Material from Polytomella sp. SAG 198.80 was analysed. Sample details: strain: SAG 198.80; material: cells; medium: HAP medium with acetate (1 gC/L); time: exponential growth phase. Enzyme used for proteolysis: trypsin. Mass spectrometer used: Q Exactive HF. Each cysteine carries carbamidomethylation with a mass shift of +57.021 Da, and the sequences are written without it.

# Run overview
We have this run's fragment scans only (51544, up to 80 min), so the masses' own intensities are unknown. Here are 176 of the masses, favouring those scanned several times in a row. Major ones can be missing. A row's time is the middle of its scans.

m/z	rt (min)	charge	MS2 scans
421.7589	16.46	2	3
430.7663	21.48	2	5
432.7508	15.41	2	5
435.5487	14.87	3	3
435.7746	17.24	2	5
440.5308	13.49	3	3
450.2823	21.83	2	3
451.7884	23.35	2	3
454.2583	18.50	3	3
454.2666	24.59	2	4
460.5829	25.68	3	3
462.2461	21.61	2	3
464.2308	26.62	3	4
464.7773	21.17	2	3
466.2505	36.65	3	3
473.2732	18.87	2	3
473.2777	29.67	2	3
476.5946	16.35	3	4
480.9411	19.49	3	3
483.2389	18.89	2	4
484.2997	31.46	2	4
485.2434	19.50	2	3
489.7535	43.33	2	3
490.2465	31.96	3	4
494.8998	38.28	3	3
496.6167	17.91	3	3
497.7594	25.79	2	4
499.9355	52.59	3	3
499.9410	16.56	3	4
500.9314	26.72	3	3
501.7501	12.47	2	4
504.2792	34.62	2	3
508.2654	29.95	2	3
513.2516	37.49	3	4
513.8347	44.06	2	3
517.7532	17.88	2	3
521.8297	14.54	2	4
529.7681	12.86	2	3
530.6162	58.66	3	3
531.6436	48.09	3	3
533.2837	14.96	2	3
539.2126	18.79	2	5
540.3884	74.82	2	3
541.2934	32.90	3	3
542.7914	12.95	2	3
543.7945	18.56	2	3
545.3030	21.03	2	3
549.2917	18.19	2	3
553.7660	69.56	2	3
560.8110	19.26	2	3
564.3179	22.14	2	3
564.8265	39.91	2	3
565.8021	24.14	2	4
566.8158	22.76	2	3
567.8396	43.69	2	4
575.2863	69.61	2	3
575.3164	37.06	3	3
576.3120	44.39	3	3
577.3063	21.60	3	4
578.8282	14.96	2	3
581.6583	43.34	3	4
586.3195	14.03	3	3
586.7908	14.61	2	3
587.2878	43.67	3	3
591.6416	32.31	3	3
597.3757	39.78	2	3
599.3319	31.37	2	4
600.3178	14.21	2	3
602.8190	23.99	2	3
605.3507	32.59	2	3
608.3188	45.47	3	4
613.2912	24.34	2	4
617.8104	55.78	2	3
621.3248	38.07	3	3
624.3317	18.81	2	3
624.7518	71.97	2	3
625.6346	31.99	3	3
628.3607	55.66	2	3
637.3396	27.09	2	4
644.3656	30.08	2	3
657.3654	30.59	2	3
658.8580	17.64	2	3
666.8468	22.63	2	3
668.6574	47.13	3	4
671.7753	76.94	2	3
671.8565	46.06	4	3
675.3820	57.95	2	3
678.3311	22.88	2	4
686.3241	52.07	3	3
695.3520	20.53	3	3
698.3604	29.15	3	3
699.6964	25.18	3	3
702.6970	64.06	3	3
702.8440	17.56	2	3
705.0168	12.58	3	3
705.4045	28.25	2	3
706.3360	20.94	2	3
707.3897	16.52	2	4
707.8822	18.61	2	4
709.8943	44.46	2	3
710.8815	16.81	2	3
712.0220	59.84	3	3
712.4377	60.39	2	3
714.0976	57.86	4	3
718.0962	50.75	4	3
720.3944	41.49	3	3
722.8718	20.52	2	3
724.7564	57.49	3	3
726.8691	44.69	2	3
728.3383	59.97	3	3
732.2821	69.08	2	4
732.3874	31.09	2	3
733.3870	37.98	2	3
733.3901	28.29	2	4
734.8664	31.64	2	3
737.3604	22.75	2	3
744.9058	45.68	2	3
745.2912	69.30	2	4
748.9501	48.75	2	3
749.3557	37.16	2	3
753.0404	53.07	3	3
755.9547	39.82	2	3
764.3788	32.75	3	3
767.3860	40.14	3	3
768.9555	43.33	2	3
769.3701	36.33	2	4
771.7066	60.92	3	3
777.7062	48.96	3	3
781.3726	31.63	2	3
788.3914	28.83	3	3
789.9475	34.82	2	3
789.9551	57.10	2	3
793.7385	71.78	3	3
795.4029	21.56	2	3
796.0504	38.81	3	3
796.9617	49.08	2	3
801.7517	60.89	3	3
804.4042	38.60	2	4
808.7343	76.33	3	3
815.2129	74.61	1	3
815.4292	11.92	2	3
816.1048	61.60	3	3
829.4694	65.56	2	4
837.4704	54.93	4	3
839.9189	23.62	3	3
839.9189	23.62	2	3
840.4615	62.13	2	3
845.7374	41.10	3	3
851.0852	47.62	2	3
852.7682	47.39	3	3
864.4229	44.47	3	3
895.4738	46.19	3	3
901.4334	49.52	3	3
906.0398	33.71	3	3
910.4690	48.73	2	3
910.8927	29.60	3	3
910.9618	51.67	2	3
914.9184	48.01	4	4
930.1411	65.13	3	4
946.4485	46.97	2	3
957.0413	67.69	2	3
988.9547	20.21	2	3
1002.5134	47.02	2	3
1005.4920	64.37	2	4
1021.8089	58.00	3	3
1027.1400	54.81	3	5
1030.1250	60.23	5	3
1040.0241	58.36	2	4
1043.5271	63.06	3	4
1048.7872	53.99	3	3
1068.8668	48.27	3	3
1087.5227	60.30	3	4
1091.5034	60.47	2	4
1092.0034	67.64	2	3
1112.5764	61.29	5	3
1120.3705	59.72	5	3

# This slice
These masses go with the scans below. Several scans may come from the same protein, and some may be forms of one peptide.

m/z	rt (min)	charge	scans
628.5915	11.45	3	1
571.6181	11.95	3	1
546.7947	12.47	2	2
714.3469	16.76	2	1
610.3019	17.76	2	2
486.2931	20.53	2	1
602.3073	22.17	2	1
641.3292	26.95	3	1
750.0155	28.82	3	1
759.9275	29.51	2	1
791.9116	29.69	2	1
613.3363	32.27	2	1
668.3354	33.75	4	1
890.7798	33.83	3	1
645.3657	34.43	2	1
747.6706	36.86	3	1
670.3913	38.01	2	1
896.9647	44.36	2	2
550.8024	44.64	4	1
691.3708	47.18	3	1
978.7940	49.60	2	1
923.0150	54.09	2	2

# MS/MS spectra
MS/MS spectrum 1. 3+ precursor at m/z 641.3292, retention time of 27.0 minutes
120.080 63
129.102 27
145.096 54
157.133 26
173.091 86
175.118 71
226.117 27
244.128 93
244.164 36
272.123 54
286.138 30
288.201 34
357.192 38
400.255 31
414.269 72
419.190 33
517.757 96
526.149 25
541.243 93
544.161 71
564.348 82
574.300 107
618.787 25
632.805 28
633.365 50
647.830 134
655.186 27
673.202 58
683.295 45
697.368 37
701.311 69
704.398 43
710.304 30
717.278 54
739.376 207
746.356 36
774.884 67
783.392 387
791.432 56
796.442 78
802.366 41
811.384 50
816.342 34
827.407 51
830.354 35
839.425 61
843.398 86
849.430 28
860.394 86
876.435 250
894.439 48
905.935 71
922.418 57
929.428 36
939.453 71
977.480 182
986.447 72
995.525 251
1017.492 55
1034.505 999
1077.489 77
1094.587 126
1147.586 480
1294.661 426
Ion assignments: {"y1 +R": 175.118, "y4 +NHD": 541.243, "y6 +VV": 739.376, "y7 +H": 876.435, "y8 +T": 977.480, "y9 +G": 1034.505, "y9++": 517.757, "y10 +L": 1147.586, "y10++": 574.300, "y11 +F": 1294.661, "y11++": 647.830, "y12++ +V": 697.368, "y14++ +GD": 783.392, "b2 +TA": 173.091, "b3 +A": 244.128, "y9-NH3": 1017.492, "y13-NH3++": 746.356, "y14-NH3++": 774.884, "b3-H2O": 226.117, "a2": 145.096, "int. GDV": 272.123, "int. IGD": 286.138, "int. GDVF": 419.190, "F immonium": 120.080}
Possible peptides: {"TAAIGDVFLGTHVVNHDR": 0.99}
From: Nucleoside phosphorylase domain-containing protein (PPAR00522_LOCUS1252, A0A7S0Y7R1, Polytomella parva)
Probable co-eluting peptide: LDETSHFVGFSAFNKPK, charge 3, m/z 641.99; its peaks: y2 244.164, y5 633.365, b6 683.295, y7 791.432, b8 929.428, b9 986.447, y9 995.525, y10 1094.587

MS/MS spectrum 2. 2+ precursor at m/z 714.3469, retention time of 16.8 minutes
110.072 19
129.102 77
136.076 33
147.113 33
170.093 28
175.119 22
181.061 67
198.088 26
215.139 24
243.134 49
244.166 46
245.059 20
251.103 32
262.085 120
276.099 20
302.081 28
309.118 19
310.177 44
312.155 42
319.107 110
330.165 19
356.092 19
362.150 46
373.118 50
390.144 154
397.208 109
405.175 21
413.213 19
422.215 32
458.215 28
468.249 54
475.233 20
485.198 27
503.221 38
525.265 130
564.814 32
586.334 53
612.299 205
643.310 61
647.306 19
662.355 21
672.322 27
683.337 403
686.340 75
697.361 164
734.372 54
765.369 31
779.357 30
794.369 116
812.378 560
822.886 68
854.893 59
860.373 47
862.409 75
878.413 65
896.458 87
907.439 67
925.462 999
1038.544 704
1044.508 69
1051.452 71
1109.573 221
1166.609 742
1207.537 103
Ion assignments: {"y1 +K": 147.113, "y2 +Y": 310.177, "y3 +S": 397.208, "y4 +A": 468.249, "y5 +G": 525.265, "y6 +S": 612.299, "y7 +A": 683.337, "y8 +E": 812.378, "y9 +L": 925.462, "y10 +I": 1038.544, "y11 +A": 1109.573, "y12 +G": 1166.609, "b2 +NM[Oxidation]": 262.085, "b3 +G": 319.107, "b4 +A": 390.144, "y1-H2O": 129.102, "y8-H2O": 794.369, "b2-CH4SO": 198.088, "b2-NH3": 245.059, "b3-NH3": 302.081, "b4-NH3": 373.118, "a4": 362.150, "int. LE-CO": 215.139, "int. LE": 243.134, "int. SY": 251.103, "int. M[Oxidation]GA": 276.099, "Y immonium": 136.076}
Possible peptides: {"NM[Oxidation]GAILEASGASYK": 0.99}
From: Uncharacterized protein (PPAR00522_LOCUS7895, A0A7S0YI07, Polytomella parva)

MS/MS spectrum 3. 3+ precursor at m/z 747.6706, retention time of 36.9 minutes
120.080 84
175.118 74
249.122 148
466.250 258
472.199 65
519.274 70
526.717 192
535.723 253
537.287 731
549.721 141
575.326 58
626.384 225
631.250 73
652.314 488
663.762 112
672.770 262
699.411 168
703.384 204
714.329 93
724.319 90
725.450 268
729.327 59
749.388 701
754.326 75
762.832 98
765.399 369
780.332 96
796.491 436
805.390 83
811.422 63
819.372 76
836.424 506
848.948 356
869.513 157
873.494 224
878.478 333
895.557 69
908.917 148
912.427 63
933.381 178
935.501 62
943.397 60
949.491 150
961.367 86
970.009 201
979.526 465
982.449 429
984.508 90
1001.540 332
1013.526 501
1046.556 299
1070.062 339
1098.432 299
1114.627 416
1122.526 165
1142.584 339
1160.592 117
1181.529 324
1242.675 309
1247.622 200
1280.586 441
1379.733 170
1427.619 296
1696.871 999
Ion assignments: -
Possible peptides: unknown

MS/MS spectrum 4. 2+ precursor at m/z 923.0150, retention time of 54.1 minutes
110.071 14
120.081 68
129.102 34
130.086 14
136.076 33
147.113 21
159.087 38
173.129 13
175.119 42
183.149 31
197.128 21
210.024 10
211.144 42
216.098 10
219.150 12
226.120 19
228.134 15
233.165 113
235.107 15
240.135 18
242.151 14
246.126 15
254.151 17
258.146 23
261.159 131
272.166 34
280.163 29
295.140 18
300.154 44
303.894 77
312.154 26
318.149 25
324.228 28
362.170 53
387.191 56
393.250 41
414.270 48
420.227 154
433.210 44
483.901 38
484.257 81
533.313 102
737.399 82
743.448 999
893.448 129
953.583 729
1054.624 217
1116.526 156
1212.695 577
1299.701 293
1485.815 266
Ion assignments: {"y1 +K": 147.113, "y3 +CI": 420.227, "y4 +I": 533.313, "y6 +PL": 743.448, "y8 +PL": 953.583, "y9 +T": 1054.624, "y11 +GT": 1212.695, "y14 +DAS": 1485.815, "b2 +LF": 261.159, "y1-H2O": 129.102, "y1-NH3": 130.086, "a2": 233.165, "int. PL-CO": 183.149, "int. PL": 211.144, "int. ASG": 216.098, "int. TTP": 300.154, "int. LPL": 324.228, "int. FVD": 362.170, "int. FVDA": 433.210, "int. PLIC": 484.257, "F immonium": 120.081}
Possible peptides: {"LFVDASGTTPLPLICIK": 0.99}
From: Nucleoside phosphorylase domain-containing protein (PPAR00522_LOCUS1252, A0A7S0Y7R1, Polytomella parva)

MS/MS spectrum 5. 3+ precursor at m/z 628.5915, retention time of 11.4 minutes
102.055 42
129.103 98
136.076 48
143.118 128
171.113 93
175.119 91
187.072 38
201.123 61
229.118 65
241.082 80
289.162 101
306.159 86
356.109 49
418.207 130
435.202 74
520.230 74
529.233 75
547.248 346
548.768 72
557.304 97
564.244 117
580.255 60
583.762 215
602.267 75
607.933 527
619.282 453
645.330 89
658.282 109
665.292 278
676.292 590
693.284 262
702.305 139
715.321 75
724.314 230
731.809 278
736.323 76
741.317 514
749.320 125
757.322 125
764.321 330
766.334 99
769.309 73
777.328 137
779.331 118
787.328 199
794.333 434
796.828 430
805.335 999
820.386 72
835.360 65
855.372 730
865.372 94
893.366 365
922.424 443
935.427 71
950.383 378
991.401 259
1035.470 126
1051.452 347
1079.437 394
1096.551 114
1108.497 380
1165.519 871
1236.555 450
Ion assignments: {"y1 +R": 175.119, "y3 +GG": 289.162, "y4 +E": 418.207, "y5 +E": 547.248, "y6 +E": 676.292, "y7 +E": 805.335, "y9 +GE": 991.401, "b3 +DYR": 435.202, "b4 +E": 564.244, "b5 +E": 693.284, "b6 +A": 764.321, "b7 +E": 893.366, "b8 +G": 950.383, "b9 +E": 1079.437, "y5-H2O": 529.233, "y6-H2O": 658.282, "y7-H2O": 787.328, "y14-H2O++": 794.333, "a5": 665.292, "a6": 736.323, "a7": 865.372, "E immonium": 102.055, "Y immonium": 136.076}
Possible peptides: {"DYREEAEGEEEEEGGR": 0.99}
From: RNA helicase (PPAR00522_LOCUS9882, A0A7S0UZT9, Polytomella parva)

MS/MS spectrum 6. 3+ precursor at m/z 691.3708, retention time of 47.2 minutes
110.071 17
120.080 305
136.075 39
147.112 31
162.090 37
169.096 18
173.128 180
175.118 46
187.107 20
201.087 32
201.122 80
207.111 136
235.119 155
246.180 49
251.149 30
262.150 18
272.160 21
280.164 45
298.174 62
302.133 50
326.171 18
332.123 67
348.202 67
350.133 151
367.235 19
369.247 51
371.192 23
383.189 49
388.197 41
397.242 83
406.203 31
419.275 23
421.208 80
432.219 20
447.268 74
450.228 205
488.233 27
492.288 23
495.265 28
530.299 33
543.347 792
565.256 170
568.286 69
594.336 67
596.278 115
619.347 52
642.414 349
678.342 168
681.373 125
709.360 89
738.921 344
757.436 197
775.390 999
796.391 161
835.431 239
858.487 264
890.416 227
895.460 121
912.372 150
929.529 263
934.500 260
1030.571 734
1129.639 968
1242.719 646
Ion assignments: {"y1 +K": 147.112, "y2 +V": 246.180, "y5 +PSL": 543.347, "y6 +V": 642.414, "y7 +D": 757.436, "y8 +T": 858.487, "y9 +A": 929.529, "y10 +T": 1030.571, "y11 +V": 1129.639, "y12 +L": 1242.719, "y14++ +PH": 738.921, "b3 +FSD": 350.133, "b3-H2O": 332.123, "a2": 207.111, "int. VT-CO": 173.128, "int. VT": 201.122, "int. PH": 235.119, "int. HL": 251.149, "int. VTA": 272.160, "int. PSL-H2O": 280.164, "int. PSL": 298.174, "int. SDV": 302.133, "int. PHL": 348.202, "int. VPSL": 397.242, "int. PHLV": 447.268, "int. FPHL": 495.265, "H immonium": 110.071, "F immonium": 120.080}
Possible peptides: {"FSDVFPHLVTATDVPSLVK": 0.99}
From: Probable N-acetyl-gamma-glutamyl-phosphate reductase, chloroplastic (PPAR00522_LOCUS6612, A0A7S0URU5, Polytomella parva)

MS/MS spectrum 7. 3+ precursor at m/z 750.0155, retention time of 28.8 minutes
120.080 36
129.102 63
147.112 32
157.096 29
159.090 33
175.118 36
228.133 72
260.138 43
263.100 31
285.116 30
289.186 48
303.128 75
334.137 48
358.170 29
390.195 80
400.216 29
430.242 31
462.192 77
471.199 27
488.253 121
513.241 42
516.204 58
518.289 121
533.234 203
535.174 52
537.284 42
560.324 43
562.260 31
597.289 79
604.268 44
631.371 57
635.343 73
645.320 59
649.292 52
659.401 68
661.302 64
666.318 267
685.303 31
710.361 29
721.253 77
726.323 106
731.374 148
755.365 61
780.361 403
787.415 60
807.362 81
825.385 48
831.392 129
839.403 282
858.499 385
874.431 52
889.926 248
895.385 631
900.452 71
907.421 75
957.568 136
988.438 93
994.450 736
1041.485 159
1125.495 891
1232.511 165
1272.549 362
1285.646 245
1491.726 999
Ion assignments: -
Possible peptides: unidentified

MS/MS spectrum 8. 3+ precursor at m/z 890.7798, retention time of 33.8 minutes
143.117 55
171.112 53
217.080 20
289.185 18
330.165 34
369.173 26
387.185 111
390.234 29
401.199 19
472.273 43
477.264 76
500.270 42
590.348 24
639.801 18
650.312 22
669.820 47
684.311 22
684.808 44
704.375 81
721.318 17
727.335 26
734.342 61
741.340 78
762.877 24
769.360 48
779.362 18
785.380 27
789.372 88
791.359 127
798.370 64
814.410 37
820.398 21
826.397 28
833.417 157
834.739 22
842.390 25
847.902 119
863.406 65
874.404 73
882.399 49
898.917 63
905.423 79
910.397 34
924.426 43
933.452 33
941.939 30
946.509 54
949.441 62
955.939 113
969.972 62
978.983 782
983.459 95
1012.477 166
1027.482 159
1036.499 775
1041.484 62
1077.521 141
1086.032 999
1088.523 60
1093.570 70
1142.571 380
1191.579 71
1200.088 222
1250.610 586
Ion assignments: {"y3 +AAK": 289.185, "y4 +T": 390.234, "y5 +S": 477.264, "y6 +L": 590.348, "y9 +LEN": 946.509, "y18++": 978.983, "y19++ +D": 1036.499, "y20++ +V": 1086.032, "y21++ +I": 1142.571, "y22++ +D": 1200.088, "y23++ +T": 1250.610, "b2 +AV": 171.112, "b4 +TD": 387.185, "b5 +I": 500.270, "b15++": 789.372, "b22++": 1191.579, "y18-H2O++": 969.972, "y20-NH3++": 1077.521, "b4-H2O": 369.173, "b20-H2O++": 1088.523, "a2": 143.117, "a5": 472.273, "int. TD": 217.080, "int. TDI": 330.165}
Possible peptides: {"AVTDIVDGGRPTHEEFLENLSTAAK": 0.99}
From: Nucleoside phosphorylase domain-containing protein (PPAR00522_LOCUS1252, A0A7S0Y7R1, Polytomella parva)

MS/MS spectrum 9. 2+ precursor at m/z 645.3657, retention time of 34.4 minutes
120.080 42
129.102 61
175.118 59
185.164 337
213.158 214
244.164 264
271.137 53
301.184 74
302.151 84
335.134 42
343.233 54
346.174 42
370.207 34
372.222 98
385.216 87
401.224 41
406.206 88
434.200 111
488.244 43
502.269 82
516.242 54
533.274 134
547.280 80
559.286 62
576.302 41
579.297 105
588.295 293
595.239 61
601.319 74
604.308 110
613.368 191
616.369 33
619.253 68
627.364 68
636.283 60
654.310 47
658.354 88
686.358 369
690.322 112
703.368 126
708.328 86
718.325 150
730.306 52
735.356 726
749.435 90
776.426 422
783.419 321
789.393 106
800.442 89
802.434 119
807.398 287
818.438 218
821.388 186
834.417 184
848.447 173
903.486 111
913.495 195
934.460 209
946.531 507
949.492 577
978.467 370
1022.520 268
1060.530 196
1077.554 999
Ion assignments: {"y2 +PK": 244.164, "y3 +V": 343.233, "y6 +GNV": 613.368, "y7 +Y": 776.426, "y9 +GL": 946.531, "b2 +IV": 213.158, "b4 +MG": 401.224, "y1-H2O": 129.102, "y10-NH3": 1060.530, "a2": 185.164, "int. GNV": 271.137, "int. MGL": 302.151, "int. YGN": 335.134, "int. GNVV": 370.207, "int. YGNV": 434.200}
Possible peptides: {"IVMGLYGNVVPK": 0.99}
From: Peptidyl-prolyl cis-trans isomerase (PPAR00522_LOCUS21053, A0A7S0VMG7, Polytomella parva)
Probable co-eluting peptide: VLETLFSEAGPK, charge 2, m/z 645.85; its peaks: y3 301.184, y4 372.222, y6 588.295, y8 848.447, y9 949.492

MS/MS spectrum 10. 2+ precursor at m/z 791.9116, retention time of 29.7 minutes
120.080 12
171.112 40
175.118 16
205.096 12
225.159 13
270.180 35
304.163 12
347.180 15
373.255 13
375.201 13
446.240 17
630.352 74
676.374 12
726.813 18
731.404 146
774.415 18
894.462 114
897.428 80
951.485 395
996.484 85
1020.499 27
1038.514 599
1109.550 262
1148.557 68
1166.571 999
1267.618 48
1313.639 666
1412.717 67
Ion assignments: {"y1 +R": 175.118, "y3 +VV": 373.255, "y6 +GAE": 630.352, "y7 +T": 731.404, "y8 +Y": 894.462, "y9 +G": 951.485, "y10 +S": 1038.514, "y11 +A": 1109.550, "y12 +G": 1166.571, "y13 +F": 1313.639, "y14 +V": 1412.717, "b2 +VA": 171.112, "b3 +V": 270.180, "y10-H2O": 1020.499, "y12-H2O": 1148.557, "int. FG": 205.096, "int. VFG": 304.163, "int. AVFG": 375.201, "F immonium": 120.080}
Possible peptides: {"VAVFGASGYTGAEVVR": 0.99}
From: Probable N-acetyl-gamma-glutamyl-phosphate reductase, chloroplastic (PPAR00522_LOCUS6612, A0A7S0URU5, Polytomella parva)

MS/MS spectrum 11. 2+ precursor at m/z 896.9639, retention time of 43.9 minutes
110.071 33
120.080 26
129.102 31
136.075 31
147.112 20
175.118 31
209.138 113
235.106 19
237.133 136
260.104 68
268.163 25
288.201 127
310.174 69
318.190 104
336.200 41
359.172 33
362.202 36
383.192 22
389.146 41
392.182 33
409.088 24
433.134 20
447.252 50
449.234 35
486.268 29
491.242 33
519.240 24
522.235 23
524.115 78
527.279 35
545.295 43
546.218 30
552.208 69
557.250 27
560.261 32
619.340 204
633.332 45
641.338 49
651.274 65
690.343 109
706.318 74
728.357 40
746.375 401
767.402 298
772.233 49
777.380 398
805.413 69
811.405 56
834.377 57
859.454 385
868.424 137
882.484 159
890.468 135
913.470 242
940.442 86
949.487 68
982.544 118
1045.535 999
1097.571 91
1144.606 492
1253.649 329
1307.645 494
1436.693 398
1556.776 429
Ion assignments: {"y1 +K": 147.112, "y2 +Y": 310.174, "y7": 811.405, "y8 +E": 940.442, "y11 +TVL": 1253.649, "y14 +VFG": 1556.776, "b2 +HV": 237.133, "b3 +V": 336.200, "b6 +FGT": 641.338, "b9 +VLE": 982.544, "y1-H2O": 129.102, "b3-H2O": 318.190, "a2": 209.138, "int. EGMD": 433.134, "H immonium": 110.071, "F immonium": 120.080, "Y immonium": 136.075}
Possible peptides: {"HVVFGTVLEGMDVVYK": 0.99}
From: Peptidyl-prolyl cis-trans isomerase (PPAR00522_LOCUS21053, A0A7S0VMG7, Polytomella parva)
Probable co-eluting peptide: VCVEYVWIGGTGADLR, charge 2, m/z 897.94; its peaks: y1 175.118, b2 260.104, y2 288.201, b3 359.172, b5 651.274, y8 746.375, y9 859.454, y10 1045.535, y11 1144.606

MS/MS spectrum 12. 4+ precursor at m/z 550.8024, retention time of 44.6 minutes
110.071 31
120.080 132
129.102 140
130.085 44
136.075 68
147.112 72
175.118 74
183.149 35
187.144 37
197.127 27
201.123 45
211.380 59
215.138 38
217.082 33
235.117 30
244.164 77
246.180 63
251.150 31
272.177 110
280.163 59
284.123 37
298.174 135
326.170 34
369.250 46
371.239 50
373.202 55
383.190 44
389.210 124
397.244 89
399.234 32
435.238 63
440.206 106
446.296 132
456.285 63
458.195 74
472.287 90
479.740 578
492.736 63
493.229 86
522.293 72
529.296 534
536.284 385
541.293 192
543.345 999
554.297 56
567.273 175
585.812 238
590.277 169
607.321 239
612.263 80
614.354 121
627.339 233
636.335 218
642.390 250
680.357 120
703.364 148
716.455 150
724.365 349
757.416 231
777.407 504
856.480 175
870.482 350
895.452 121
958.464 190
Against scan 6, the neutral mass is about 128.09 Da heavier. Shared peaks include that scan's y1, y2 and y5.
Ion assignments: {"y1 +K": 147.112, "y2 +V": 246.180, "y4 +SL": 446.296, "y5 +P": 543.345, "y5++": 272.177, "b6": 724.365, "b8 +PH": 958.464, "b8++": 479.740, "b9++ +L": 536.284, "b10++ +V": 585.812, "b11++ +T": 636.335, "y1-H2O": 129.102, "y1-NH3": 130.085, "y4-NH3++": 215.138, "b11-H2O++": 627.339, "int. VP": 197.127, "int. VT": 201.123, "int. TD": 217.082, "int. PH": 235.117, "int. HL": 251.150, "int. PSL-H2O": 280.163, "int. PSL": 298.174, "int. VPSL": 397.244, "H immonium": 110.071, "F immonium": 120.080}
Possible peptides: {"KFSDVFPHLVTATDVPSLVK": 0.90}
From: Probable N-acetyl-gamma-glutamyl-phosphate reductase, chloroplastic (PPAR00522_LOCUS6612, A0A7S0URU5, Polytomella parva)

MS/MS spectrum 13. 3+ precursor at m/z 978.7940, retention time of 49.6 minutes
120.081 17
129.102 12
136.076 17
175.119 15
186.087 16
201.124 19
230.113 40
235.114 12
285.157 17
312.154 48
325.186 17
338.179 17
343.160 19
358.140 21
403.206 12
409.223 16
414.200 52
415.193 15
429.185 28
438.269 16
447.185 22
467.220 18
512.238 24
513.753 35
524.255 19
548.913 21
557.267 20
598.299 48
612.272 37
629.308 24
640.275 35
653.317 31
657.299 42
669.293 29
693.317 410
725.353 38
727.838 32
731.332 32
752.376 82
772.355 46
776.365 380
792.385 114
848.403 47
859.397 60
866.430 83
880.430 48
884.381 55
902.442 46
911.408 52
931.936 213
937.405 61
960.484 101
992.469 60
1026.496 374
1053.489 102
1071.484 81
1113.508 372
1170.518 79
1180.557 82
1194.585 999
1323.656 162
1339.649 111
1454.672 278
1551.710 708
Ion assignments: -
Possible peptides: no peptide assigned

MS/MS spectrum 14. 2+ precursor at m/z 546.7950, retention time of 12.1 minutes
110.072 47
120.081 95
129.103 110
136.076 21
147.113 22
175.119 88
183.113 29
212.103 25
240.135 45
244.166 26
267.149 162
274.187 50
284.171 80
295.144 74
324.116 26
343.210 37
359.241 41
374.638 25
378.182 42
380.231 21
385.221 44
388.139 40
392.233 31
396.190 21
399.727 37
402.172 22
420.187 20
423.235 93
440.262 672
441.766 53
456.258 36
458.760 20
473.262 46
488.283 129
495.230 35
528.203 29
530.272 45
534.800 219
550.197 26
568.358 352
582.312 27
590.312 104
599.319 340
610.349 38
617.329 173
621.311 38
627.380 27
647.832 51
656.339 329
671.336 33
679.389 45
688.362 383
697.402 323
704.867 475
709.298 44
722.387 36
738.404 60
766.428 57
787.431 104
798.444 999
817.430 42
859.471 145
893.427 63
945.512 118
Ion assignments: {"y1 +R": 175.119, "y3 +PA": 343.210, "y4 +P": 440.262, "y5 +K": 568.358, "y6 +E": 697.402, "y7 +T": 798.444, "y7++": 399.727, "y8 +F": 945.512, "y8++": 473.262, "b2 +FF": 295.144, "b3 +T": 396.190, "y4-NH3": 423.235, "y6-H2O": 679.389, "b3-H2O": 378.182, "a2": 267.149, "F immonium": 120.081}
Possible peptides: {"FFTEKPPAR": 0.99}
From: Uncharacterized protein (PPAR00522_LOCUS7895, A0A7S0YI07, Polytomella parva)

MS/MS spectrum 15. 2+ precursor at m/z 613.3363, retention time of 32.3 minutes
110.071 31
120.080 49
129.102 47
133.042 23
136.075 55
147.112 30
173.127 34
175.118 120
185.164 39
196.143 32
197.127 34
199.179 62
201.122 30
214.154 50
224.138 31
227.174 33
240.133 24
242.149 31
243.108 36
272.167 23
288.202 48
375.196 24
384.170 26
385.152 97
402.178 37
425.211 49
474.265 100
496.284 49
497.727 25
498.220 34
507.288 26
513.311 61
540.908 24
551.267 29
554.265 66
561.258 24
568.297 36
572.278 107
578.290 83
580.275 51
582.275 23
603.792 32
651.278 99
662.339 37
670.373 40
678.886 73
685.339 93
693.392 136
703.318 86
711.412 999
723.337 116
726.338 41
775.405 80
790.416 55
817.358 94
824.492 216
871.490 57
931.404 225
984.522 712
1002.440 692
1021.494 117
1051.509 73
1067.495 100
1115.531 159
Ion assignments: {"y1 +R": 175.118, "y2 +L": 288.202, "y4 +PQ": 513.311, "y6 +PT": 711.412, "y7 +L": 824.492, "y8 +C": 984.522, "b2 +QL": 242.149, "b3 +C": 402.178, "y4-NH3": 496.284, "b2-H2O": 224.138, "b3-H2O": 384.170, "b3-NH3": 385.152, "a2": 214.154, "C(cam) immonium": 133.042}
Possible peptides: {"QLCLPTPQLR": 0.99}
From: Nucleoside phosphorylase domain-containing protein (PPAR00522_LOCUS1252, A0A7S0Y7R1, Polytomella parva)

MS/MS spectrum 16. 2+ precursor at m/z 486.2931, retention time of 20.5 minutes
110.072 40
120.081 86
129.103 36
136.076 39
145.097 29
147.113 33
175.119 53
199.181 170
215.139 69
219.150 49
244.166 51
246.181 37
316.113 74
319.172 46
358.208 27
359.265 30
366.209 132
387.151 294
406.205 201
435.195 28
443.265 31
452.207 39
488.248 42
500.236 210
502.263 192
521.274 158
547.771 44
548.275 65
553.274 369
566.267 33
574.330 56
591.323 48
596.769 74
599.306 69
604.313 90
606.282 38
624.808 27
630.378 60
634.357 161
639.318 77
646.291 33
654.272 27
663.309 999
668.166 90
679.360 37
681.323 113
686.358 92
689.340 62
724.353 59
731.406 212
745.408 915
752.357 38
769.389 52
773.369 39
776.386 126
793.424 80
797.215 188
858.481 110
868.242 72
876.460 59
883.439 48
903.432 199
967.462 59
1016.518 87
Ion assignments: {"y1 +K": 147.113, "y2 +V": 246.181, "y3 +I": 359.265, "y6 +EAA": 630.378, "y7 +D": 745.408, "y1-H2O": 129.103, "a2": 199.181}
Possible peptides: {"LIDEAAIVK": 0.99}
From: RNA helicase (PPAR00522_LOCUS9882, A0A7S0UZT9, Polytomella parva)

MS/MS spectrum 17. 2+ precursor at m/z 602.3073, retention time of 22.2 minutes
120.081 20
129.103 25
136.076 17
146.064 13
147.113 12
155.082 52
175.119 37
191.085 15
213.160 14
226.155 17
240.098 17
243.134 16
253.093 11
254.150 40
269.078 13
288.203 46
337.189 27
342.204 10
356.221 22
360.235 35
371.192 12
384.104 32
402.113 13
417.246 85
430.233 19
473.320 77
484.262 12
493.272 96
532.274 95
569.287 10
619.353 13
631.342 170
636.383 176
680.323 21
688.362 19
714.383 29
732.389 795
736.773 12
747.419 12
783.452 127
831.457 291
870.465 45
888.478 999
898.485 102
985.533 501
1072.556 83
Ion assignments: {"y1 +R": 175.119, "y2 +L": 288.203, "y3 +E": 417.246, "y4 +D": 532.274, "y5 +V": 631.342, "y6 +T": 732.389, "y7 +V": 831.457, "y8 +G": 888.478, "y9 +P": 985.533, "y9++": 493.272, "y10 +S": 1072.556, "y6-H2O": 714.383, "y8-H2O": 870.465, "y9-H2O++": 484.262, "a2": 191.085, "int. PG": 155.082, "int. EL": 243.134, "int. PGV": 254.150}
Possible peptides: {"MSPGVTVDELR": 0.99}
From: Probable N-acetyl-gamma-glutamyl-phosphate reductase, chloroplastic (PPAR00522_LOCUS6612, A0A7S0URU5, Polytomella parva)

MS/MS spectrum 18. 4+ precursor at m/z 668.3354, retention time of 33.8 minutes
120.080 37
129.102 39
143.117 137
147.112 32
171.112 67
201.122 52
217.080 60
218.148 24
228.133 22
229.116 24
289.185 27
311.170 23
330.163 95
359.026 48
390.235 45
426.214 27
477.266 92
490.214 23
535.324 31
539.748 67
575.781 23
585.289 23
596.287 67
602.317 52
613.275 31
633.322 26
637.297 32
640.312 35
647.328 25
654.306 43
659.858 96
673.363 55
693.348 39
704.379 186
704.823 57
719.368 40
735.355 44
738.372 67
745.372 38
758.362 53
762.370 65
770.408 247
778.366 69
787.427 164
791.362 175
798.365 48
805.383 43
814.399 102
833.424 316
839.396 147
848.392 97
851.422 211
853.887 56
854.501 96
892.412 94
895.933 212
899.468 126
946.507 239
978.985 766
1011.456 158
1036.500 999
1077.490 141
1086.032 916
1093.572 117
Same neutral mass as scan 8, in a different charge state and at about the same time. Shared peaks include that scan's b2, y3, y4, y5, y9, y18++, y19++ and y20++.
Ion assignments: {"y1 +K": 147.112, "y2 +A": 218.148, "y3 +A": 289.185, "y4 +T": 390.235, "y5 +S": 477.266, "y8 +ENL": 833.424, "y9 +L": 946.507, "y10 +F": 1093.572, "y18++": 978.985, "y19++ +D": 1036.500, "y20++ +V": 1086.032, "b2 +AV": 171.112, "y1-H2O": 129.102, "y2-NH3": 201.122, "a2": 143.117, "int. TD": 217.080, "int. NL": 228.133, "int. DI": 229.116, "int. TDI": 330.163, "F immonium": 120.080}
Possible peptides: {"AVTDIVDGGRPTHEEFLENLSTAAK": 0.99}
From: Nucleoside phosphorylase domain-containing protein (PPAR00522_LOCUS1252, A0A7S0Y7R1, Polytomella parva)

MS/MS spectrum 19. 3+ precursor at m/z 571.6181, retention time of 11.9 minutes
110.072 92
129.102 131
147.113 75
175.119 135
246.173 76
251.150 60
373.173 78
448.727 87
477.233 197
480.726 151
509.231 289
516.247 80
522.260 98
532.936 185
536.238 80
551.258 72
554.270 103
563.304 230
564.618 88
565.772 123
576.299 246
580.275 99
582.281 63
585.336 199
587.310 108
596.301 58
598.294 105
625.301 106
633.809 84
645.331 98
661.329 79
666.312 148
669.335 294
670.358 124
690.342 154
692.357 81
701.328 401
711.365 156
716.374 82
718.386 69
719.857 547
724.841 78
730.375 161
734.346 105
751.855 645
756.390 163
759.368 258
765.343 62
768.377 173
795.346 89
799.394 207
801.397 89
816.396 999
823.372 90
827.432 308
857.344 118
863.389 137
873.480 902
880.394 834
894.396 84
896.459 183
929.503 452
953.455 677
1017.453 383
Ion assignments: {"y1 +R": 175.119, "y7": 823.372, "y8 +G": 880.394, "y9 +H": 1017.453, "y9++": 509.231, "y10++ +L": 565.772, "y13++ +AAE": 701.328, "y14++ +T": 751.855, "b14++": 734.346, "y6-CH4SO": 645.331, "y8-CH4SO": 816.396, "y9-CH4SO": 953.455, "y9-CH4SO++": 477.233, "y13-CH4SO++": 669.335, "y14-CH4SO++": 719.857, "int. TAAE": 373.173, "H immonium": 110.072}
Possible peptides: {"LPTAAELHGNM[Oxidation]SQTAR": 0.99}
From: RNA helicase (PPAR00522_LOCUS9882, A0A7S0UZT9, Polytomella parva)

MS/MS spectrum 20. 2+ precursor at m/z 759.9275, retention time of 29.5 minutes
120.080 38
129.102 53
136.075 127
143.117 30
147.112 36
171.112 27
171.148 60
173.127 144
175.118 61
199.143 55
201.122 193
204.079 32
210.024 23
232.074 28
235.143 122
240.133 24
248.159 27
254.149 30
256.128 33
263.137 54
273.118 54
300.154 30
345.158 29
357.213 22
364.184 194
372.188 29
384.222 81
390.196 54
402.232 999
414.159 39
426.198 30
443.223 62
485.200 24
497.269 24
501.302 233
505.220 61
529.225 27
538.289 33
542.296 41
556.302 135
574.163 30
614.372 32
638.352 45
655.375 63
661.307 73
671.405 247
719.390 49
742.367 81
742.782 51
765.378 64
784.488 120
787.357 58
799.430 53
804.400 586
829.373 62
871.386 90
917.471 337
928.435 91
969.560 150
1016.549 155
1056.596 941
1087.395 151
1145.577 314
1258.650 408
Ion assignments: {"y1 +K": 147.112, "y2 +T": 248.159, "y4 +PG": 402.232, "y5 +V": 501.302, "y7 +GI": 671.405, "y8 +L": 784.488, "y10 +GQ": 969.560, "y11 +S": 1056.596, "b2 +TV": 201.122, "b3 +Y": 364.184, "y1-H2O": 129.102, "y4-H2O": 384.222, "a2": 173.127, "int. LG-CO": 143.117, "int. LG": 171.112, "int. VY-CO": 235.143, "int. VPG": 254.149, "int. PGT": 256.128, "int. VY": 263.137, "int. SGQ": 273.118, "int. VSGQ": 372.188, "Y immonium": 136.075}
Possible peptides: {"TVYVSGQLGIVPGTK": 0.99}
From: Uncharacterized protein (PPAR00522_LOCUS7895, A0A7S0YI07, Polytomella parva)

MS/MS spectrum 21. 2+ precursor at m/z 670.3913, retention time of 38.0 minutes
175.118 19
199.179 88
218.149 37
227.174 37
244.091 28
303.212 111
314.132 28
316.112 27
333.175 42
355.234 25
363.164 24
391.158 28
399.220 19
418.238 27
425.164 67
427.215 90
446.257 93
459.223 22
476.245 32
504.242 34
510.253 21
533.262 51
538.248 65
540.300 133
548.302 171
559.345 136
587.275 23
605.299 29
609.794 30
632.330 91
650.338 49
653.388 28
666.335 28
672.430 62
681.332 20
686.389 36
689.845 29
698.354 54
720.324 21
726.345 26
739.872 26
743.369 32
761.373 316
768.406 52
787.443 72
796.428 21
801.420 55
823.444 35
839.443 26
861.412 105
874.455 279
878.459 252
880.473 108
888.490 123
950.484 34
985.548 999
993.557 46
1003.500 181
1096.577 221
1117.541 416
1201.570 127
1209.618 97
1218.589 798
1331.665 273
Ion assignments: {"y2 +AK": 218.149, "y3 +D": 333.175, "y4 +I": 446.257, "y5 +I": 559.345, "y6 +I": 672.430, "y7 +D": 787.443, "y8 +T": 888.490, "y9 +P": 985.548, "b2 +LI": 227.174, "b3 +Q": 355.234, "y10-NH3": 1096.577, "y10-H2O++": 548.302, "b6-H2O": 650.338, "a2": 199.179, "int. PTD": 314.132, "int. PTDI": 427.215, "int. PTDII": 540.300, "int. PTDIII": 653.388}
Possible peptides: {"LIQPTDIIIDAK": 0.99}
From: Probable N-acetyl-gamma-glutamyl-phosphate reductase, chloroplastic (PPAR00522_LOCUS6612, A0A7S0URU5, Polytomella parva)

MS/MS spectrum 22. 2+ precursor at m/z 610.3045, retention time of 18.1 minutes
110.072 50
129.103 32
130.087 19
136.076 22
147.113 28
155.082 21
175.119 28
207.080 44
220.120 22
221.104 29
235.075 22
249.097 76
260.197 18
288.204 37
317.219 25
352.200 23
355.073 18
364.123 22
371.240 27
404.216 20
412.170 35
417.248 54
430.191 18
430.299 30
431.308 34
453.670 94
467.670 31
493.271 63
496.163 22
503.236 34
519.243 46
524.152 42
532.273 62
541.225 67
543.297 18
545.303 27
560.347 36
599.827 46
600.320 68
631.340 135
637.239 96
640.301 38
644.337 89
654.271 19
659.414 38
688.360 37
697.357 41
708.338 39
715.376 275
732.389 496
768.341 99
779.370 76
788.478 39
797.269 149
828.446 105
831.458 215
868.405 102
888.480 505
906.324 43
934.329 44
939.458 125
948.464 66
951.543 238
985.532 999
Against scan 17, this peptide measures about 15.99 Da heavier. Recurring here: that scan's y3, y4, y5, y6, y7, y8, y9 and y9++.
Ion assignments: {"y1 +R": 175.119, "y2 +L": 288.204, "y3 +E": 417.248, "y4 +D": 532.273, "y5 +V": 631.340, "y6 +T": 732.389, "y7 +V": 831.458, "y8 +G": 888.480, "y9 +P": 985.532, "y9++": 493.271, "b2 +M[Oxidation]S": 235.075, "b9-CH4SO": 868.405, "a2": 207.080, "int. PG": 155.082}
Possible peptides: {"M[Oxidation]SPGVTVDELR": 0.99}
From: Probable N-acetyl-gamma-glutamyl-phosphate reductase, chloroplastic (PPAR00522_LOCUS6612, A0A7S0URU5, Polytomella parva)

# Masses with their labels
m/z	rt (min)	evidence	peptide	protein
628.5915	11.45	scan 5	DYREEAEGEEEEEGGR	RNA helicase (A0A7S0UZT9)
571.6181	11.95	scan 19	LPTAAELHGNM[Oxidation]SQTAR	RNA helicase (A0A7S0UZT9)
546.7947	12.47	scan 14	FFTEKPPAR	Uncharacterized protein (A0A7S0YI07)
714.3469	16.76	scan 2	NM[Oxidation]GAILEASGASYK	Uncharacterized protein (A0A7S0YI07)
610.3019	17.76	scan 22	M[Oxidation]SPGVTVDELR	Probable N-acetyl-gamma-glutamyl-phosphate reductase, chloroplastic (A0A7S0URU5)
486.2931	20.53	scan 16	LIDEAAIVK	RNA helicase (A0A7S0UZT9)
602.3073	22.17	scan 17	MSPGVTVDELR	Probable N-acetyl-gamma-glutamyl-phosphate reductase, chloroplastic (A0A7S0URU5)
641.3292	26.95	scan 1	TAAIGDVFLGTHVVNHDR	Nucleoside phosphorylase domain-containing protein (A0A7S0Y7R1)
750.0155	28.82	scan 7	unknown	-
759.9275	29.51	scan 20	TVYVSGQLGIVPGTK	Uncharacterized protein (A0A7S0YI07)
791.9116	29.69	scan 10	VAVFGASGYTGAEVVR	Probable N-acetyl-gamma-glutamyl-phosphate reductase, chloroplastic (A0A7S0URU5)
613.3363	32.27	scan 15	QLCLPTPQLR	Nucleoside phosphorylase domain-containing protein (A0A7S0Y7R1)
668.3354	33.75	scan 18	AVTDIVDGGRPTHEEFLENLSTAAK	Nucleoside phosphorylase domain-containing protein (A0A7S0Y7R1)
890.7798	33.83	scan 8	AVTDIVDGGRPTHEEFLENLSTAAK	Nucleoside phosphorylase domain-containing protein (A0A7S0Y7R1)
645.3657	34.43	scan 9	IVMGLYGNVVPK	Peptidyl-prolyl cis-trans isomerase (A0A7S0VMG7)
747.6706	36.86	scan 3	unknown	-
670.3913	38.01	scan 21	LIQPTDIIIDAK	Probable N-acetyl-gamma-glutamyl-phosphate reductase, chloroplastic (A0A7S0URU5)
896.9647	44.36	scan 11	HVVFGTVLEGMDVVYK	Peptidyl-prolyl cis-trans isomerase (A0A7S0VMG7)
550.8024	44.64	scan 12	KFSDVFPHLVTATDVPSLVK	Probable N-acetyl-gamma-glutamyl-phosphate reductase, chloroplastic (A0A7S0URU5)
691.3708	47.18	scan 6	FSDVFPHLVTATDVPSLVK	Probable N-acetyl-gamma-glutamyl-phosphate reductase, chloroplastic (A0A7S0URU5)
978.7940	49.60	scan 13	unknown	-
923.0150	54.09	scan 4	LFVDASGTTPLPLICIK	Nucleoside phosphorylase domain-containing protein (A0A7S0Y7R1)

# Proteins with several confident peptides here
- Scans 1, 4, 8, 15 and 18: 4 peptides of Nucleoside phosphorylase domain-containing protein (PPAR00522_LOCUS1252, A0A7S0Y7R1, Polytomella parva). These scans cover residues 106-123, 138-147 and 194-235 of its 256 residues.
- Scans 2, 14 and 20: 3 peptides of Uncharacterized protein (PPAR00522_LOCUS7895, A0A7S0YI07, Polytomella parva). These scans cover residues 59-73, 90-103 and 128-136 of its 159 residues.
- Scans 5, 16 and 19: 3 peptides of RNA helicase (PPAR00522_LOCUS9882, A0A7S0UZT9, Polytomella parva). These scans cover residues 386-401, 490-498 and 573-588 of its 809 residues.
- Scans 6, 10, 12, 17, 21 and 22: 5 peptides of Probable N-acetyl-gamma-glutamyl-phosphate reductase, chloroplastic (PPAR00522_LOCUS6612, A0A7S0URU5, Polytomella parva). These scans cover residues 36-51, 73-92, 198-209 and 281-291 of its 377 residues.
- Scans 9 and 11: 2 peptides of Peptidyl-prolyl cis-trans isomerase (PPAR00522_LOCUS21053, A0A7S0VMG7, Polytomella parva). These scans cover residues 51-62 and 164-179 of its 204 residues.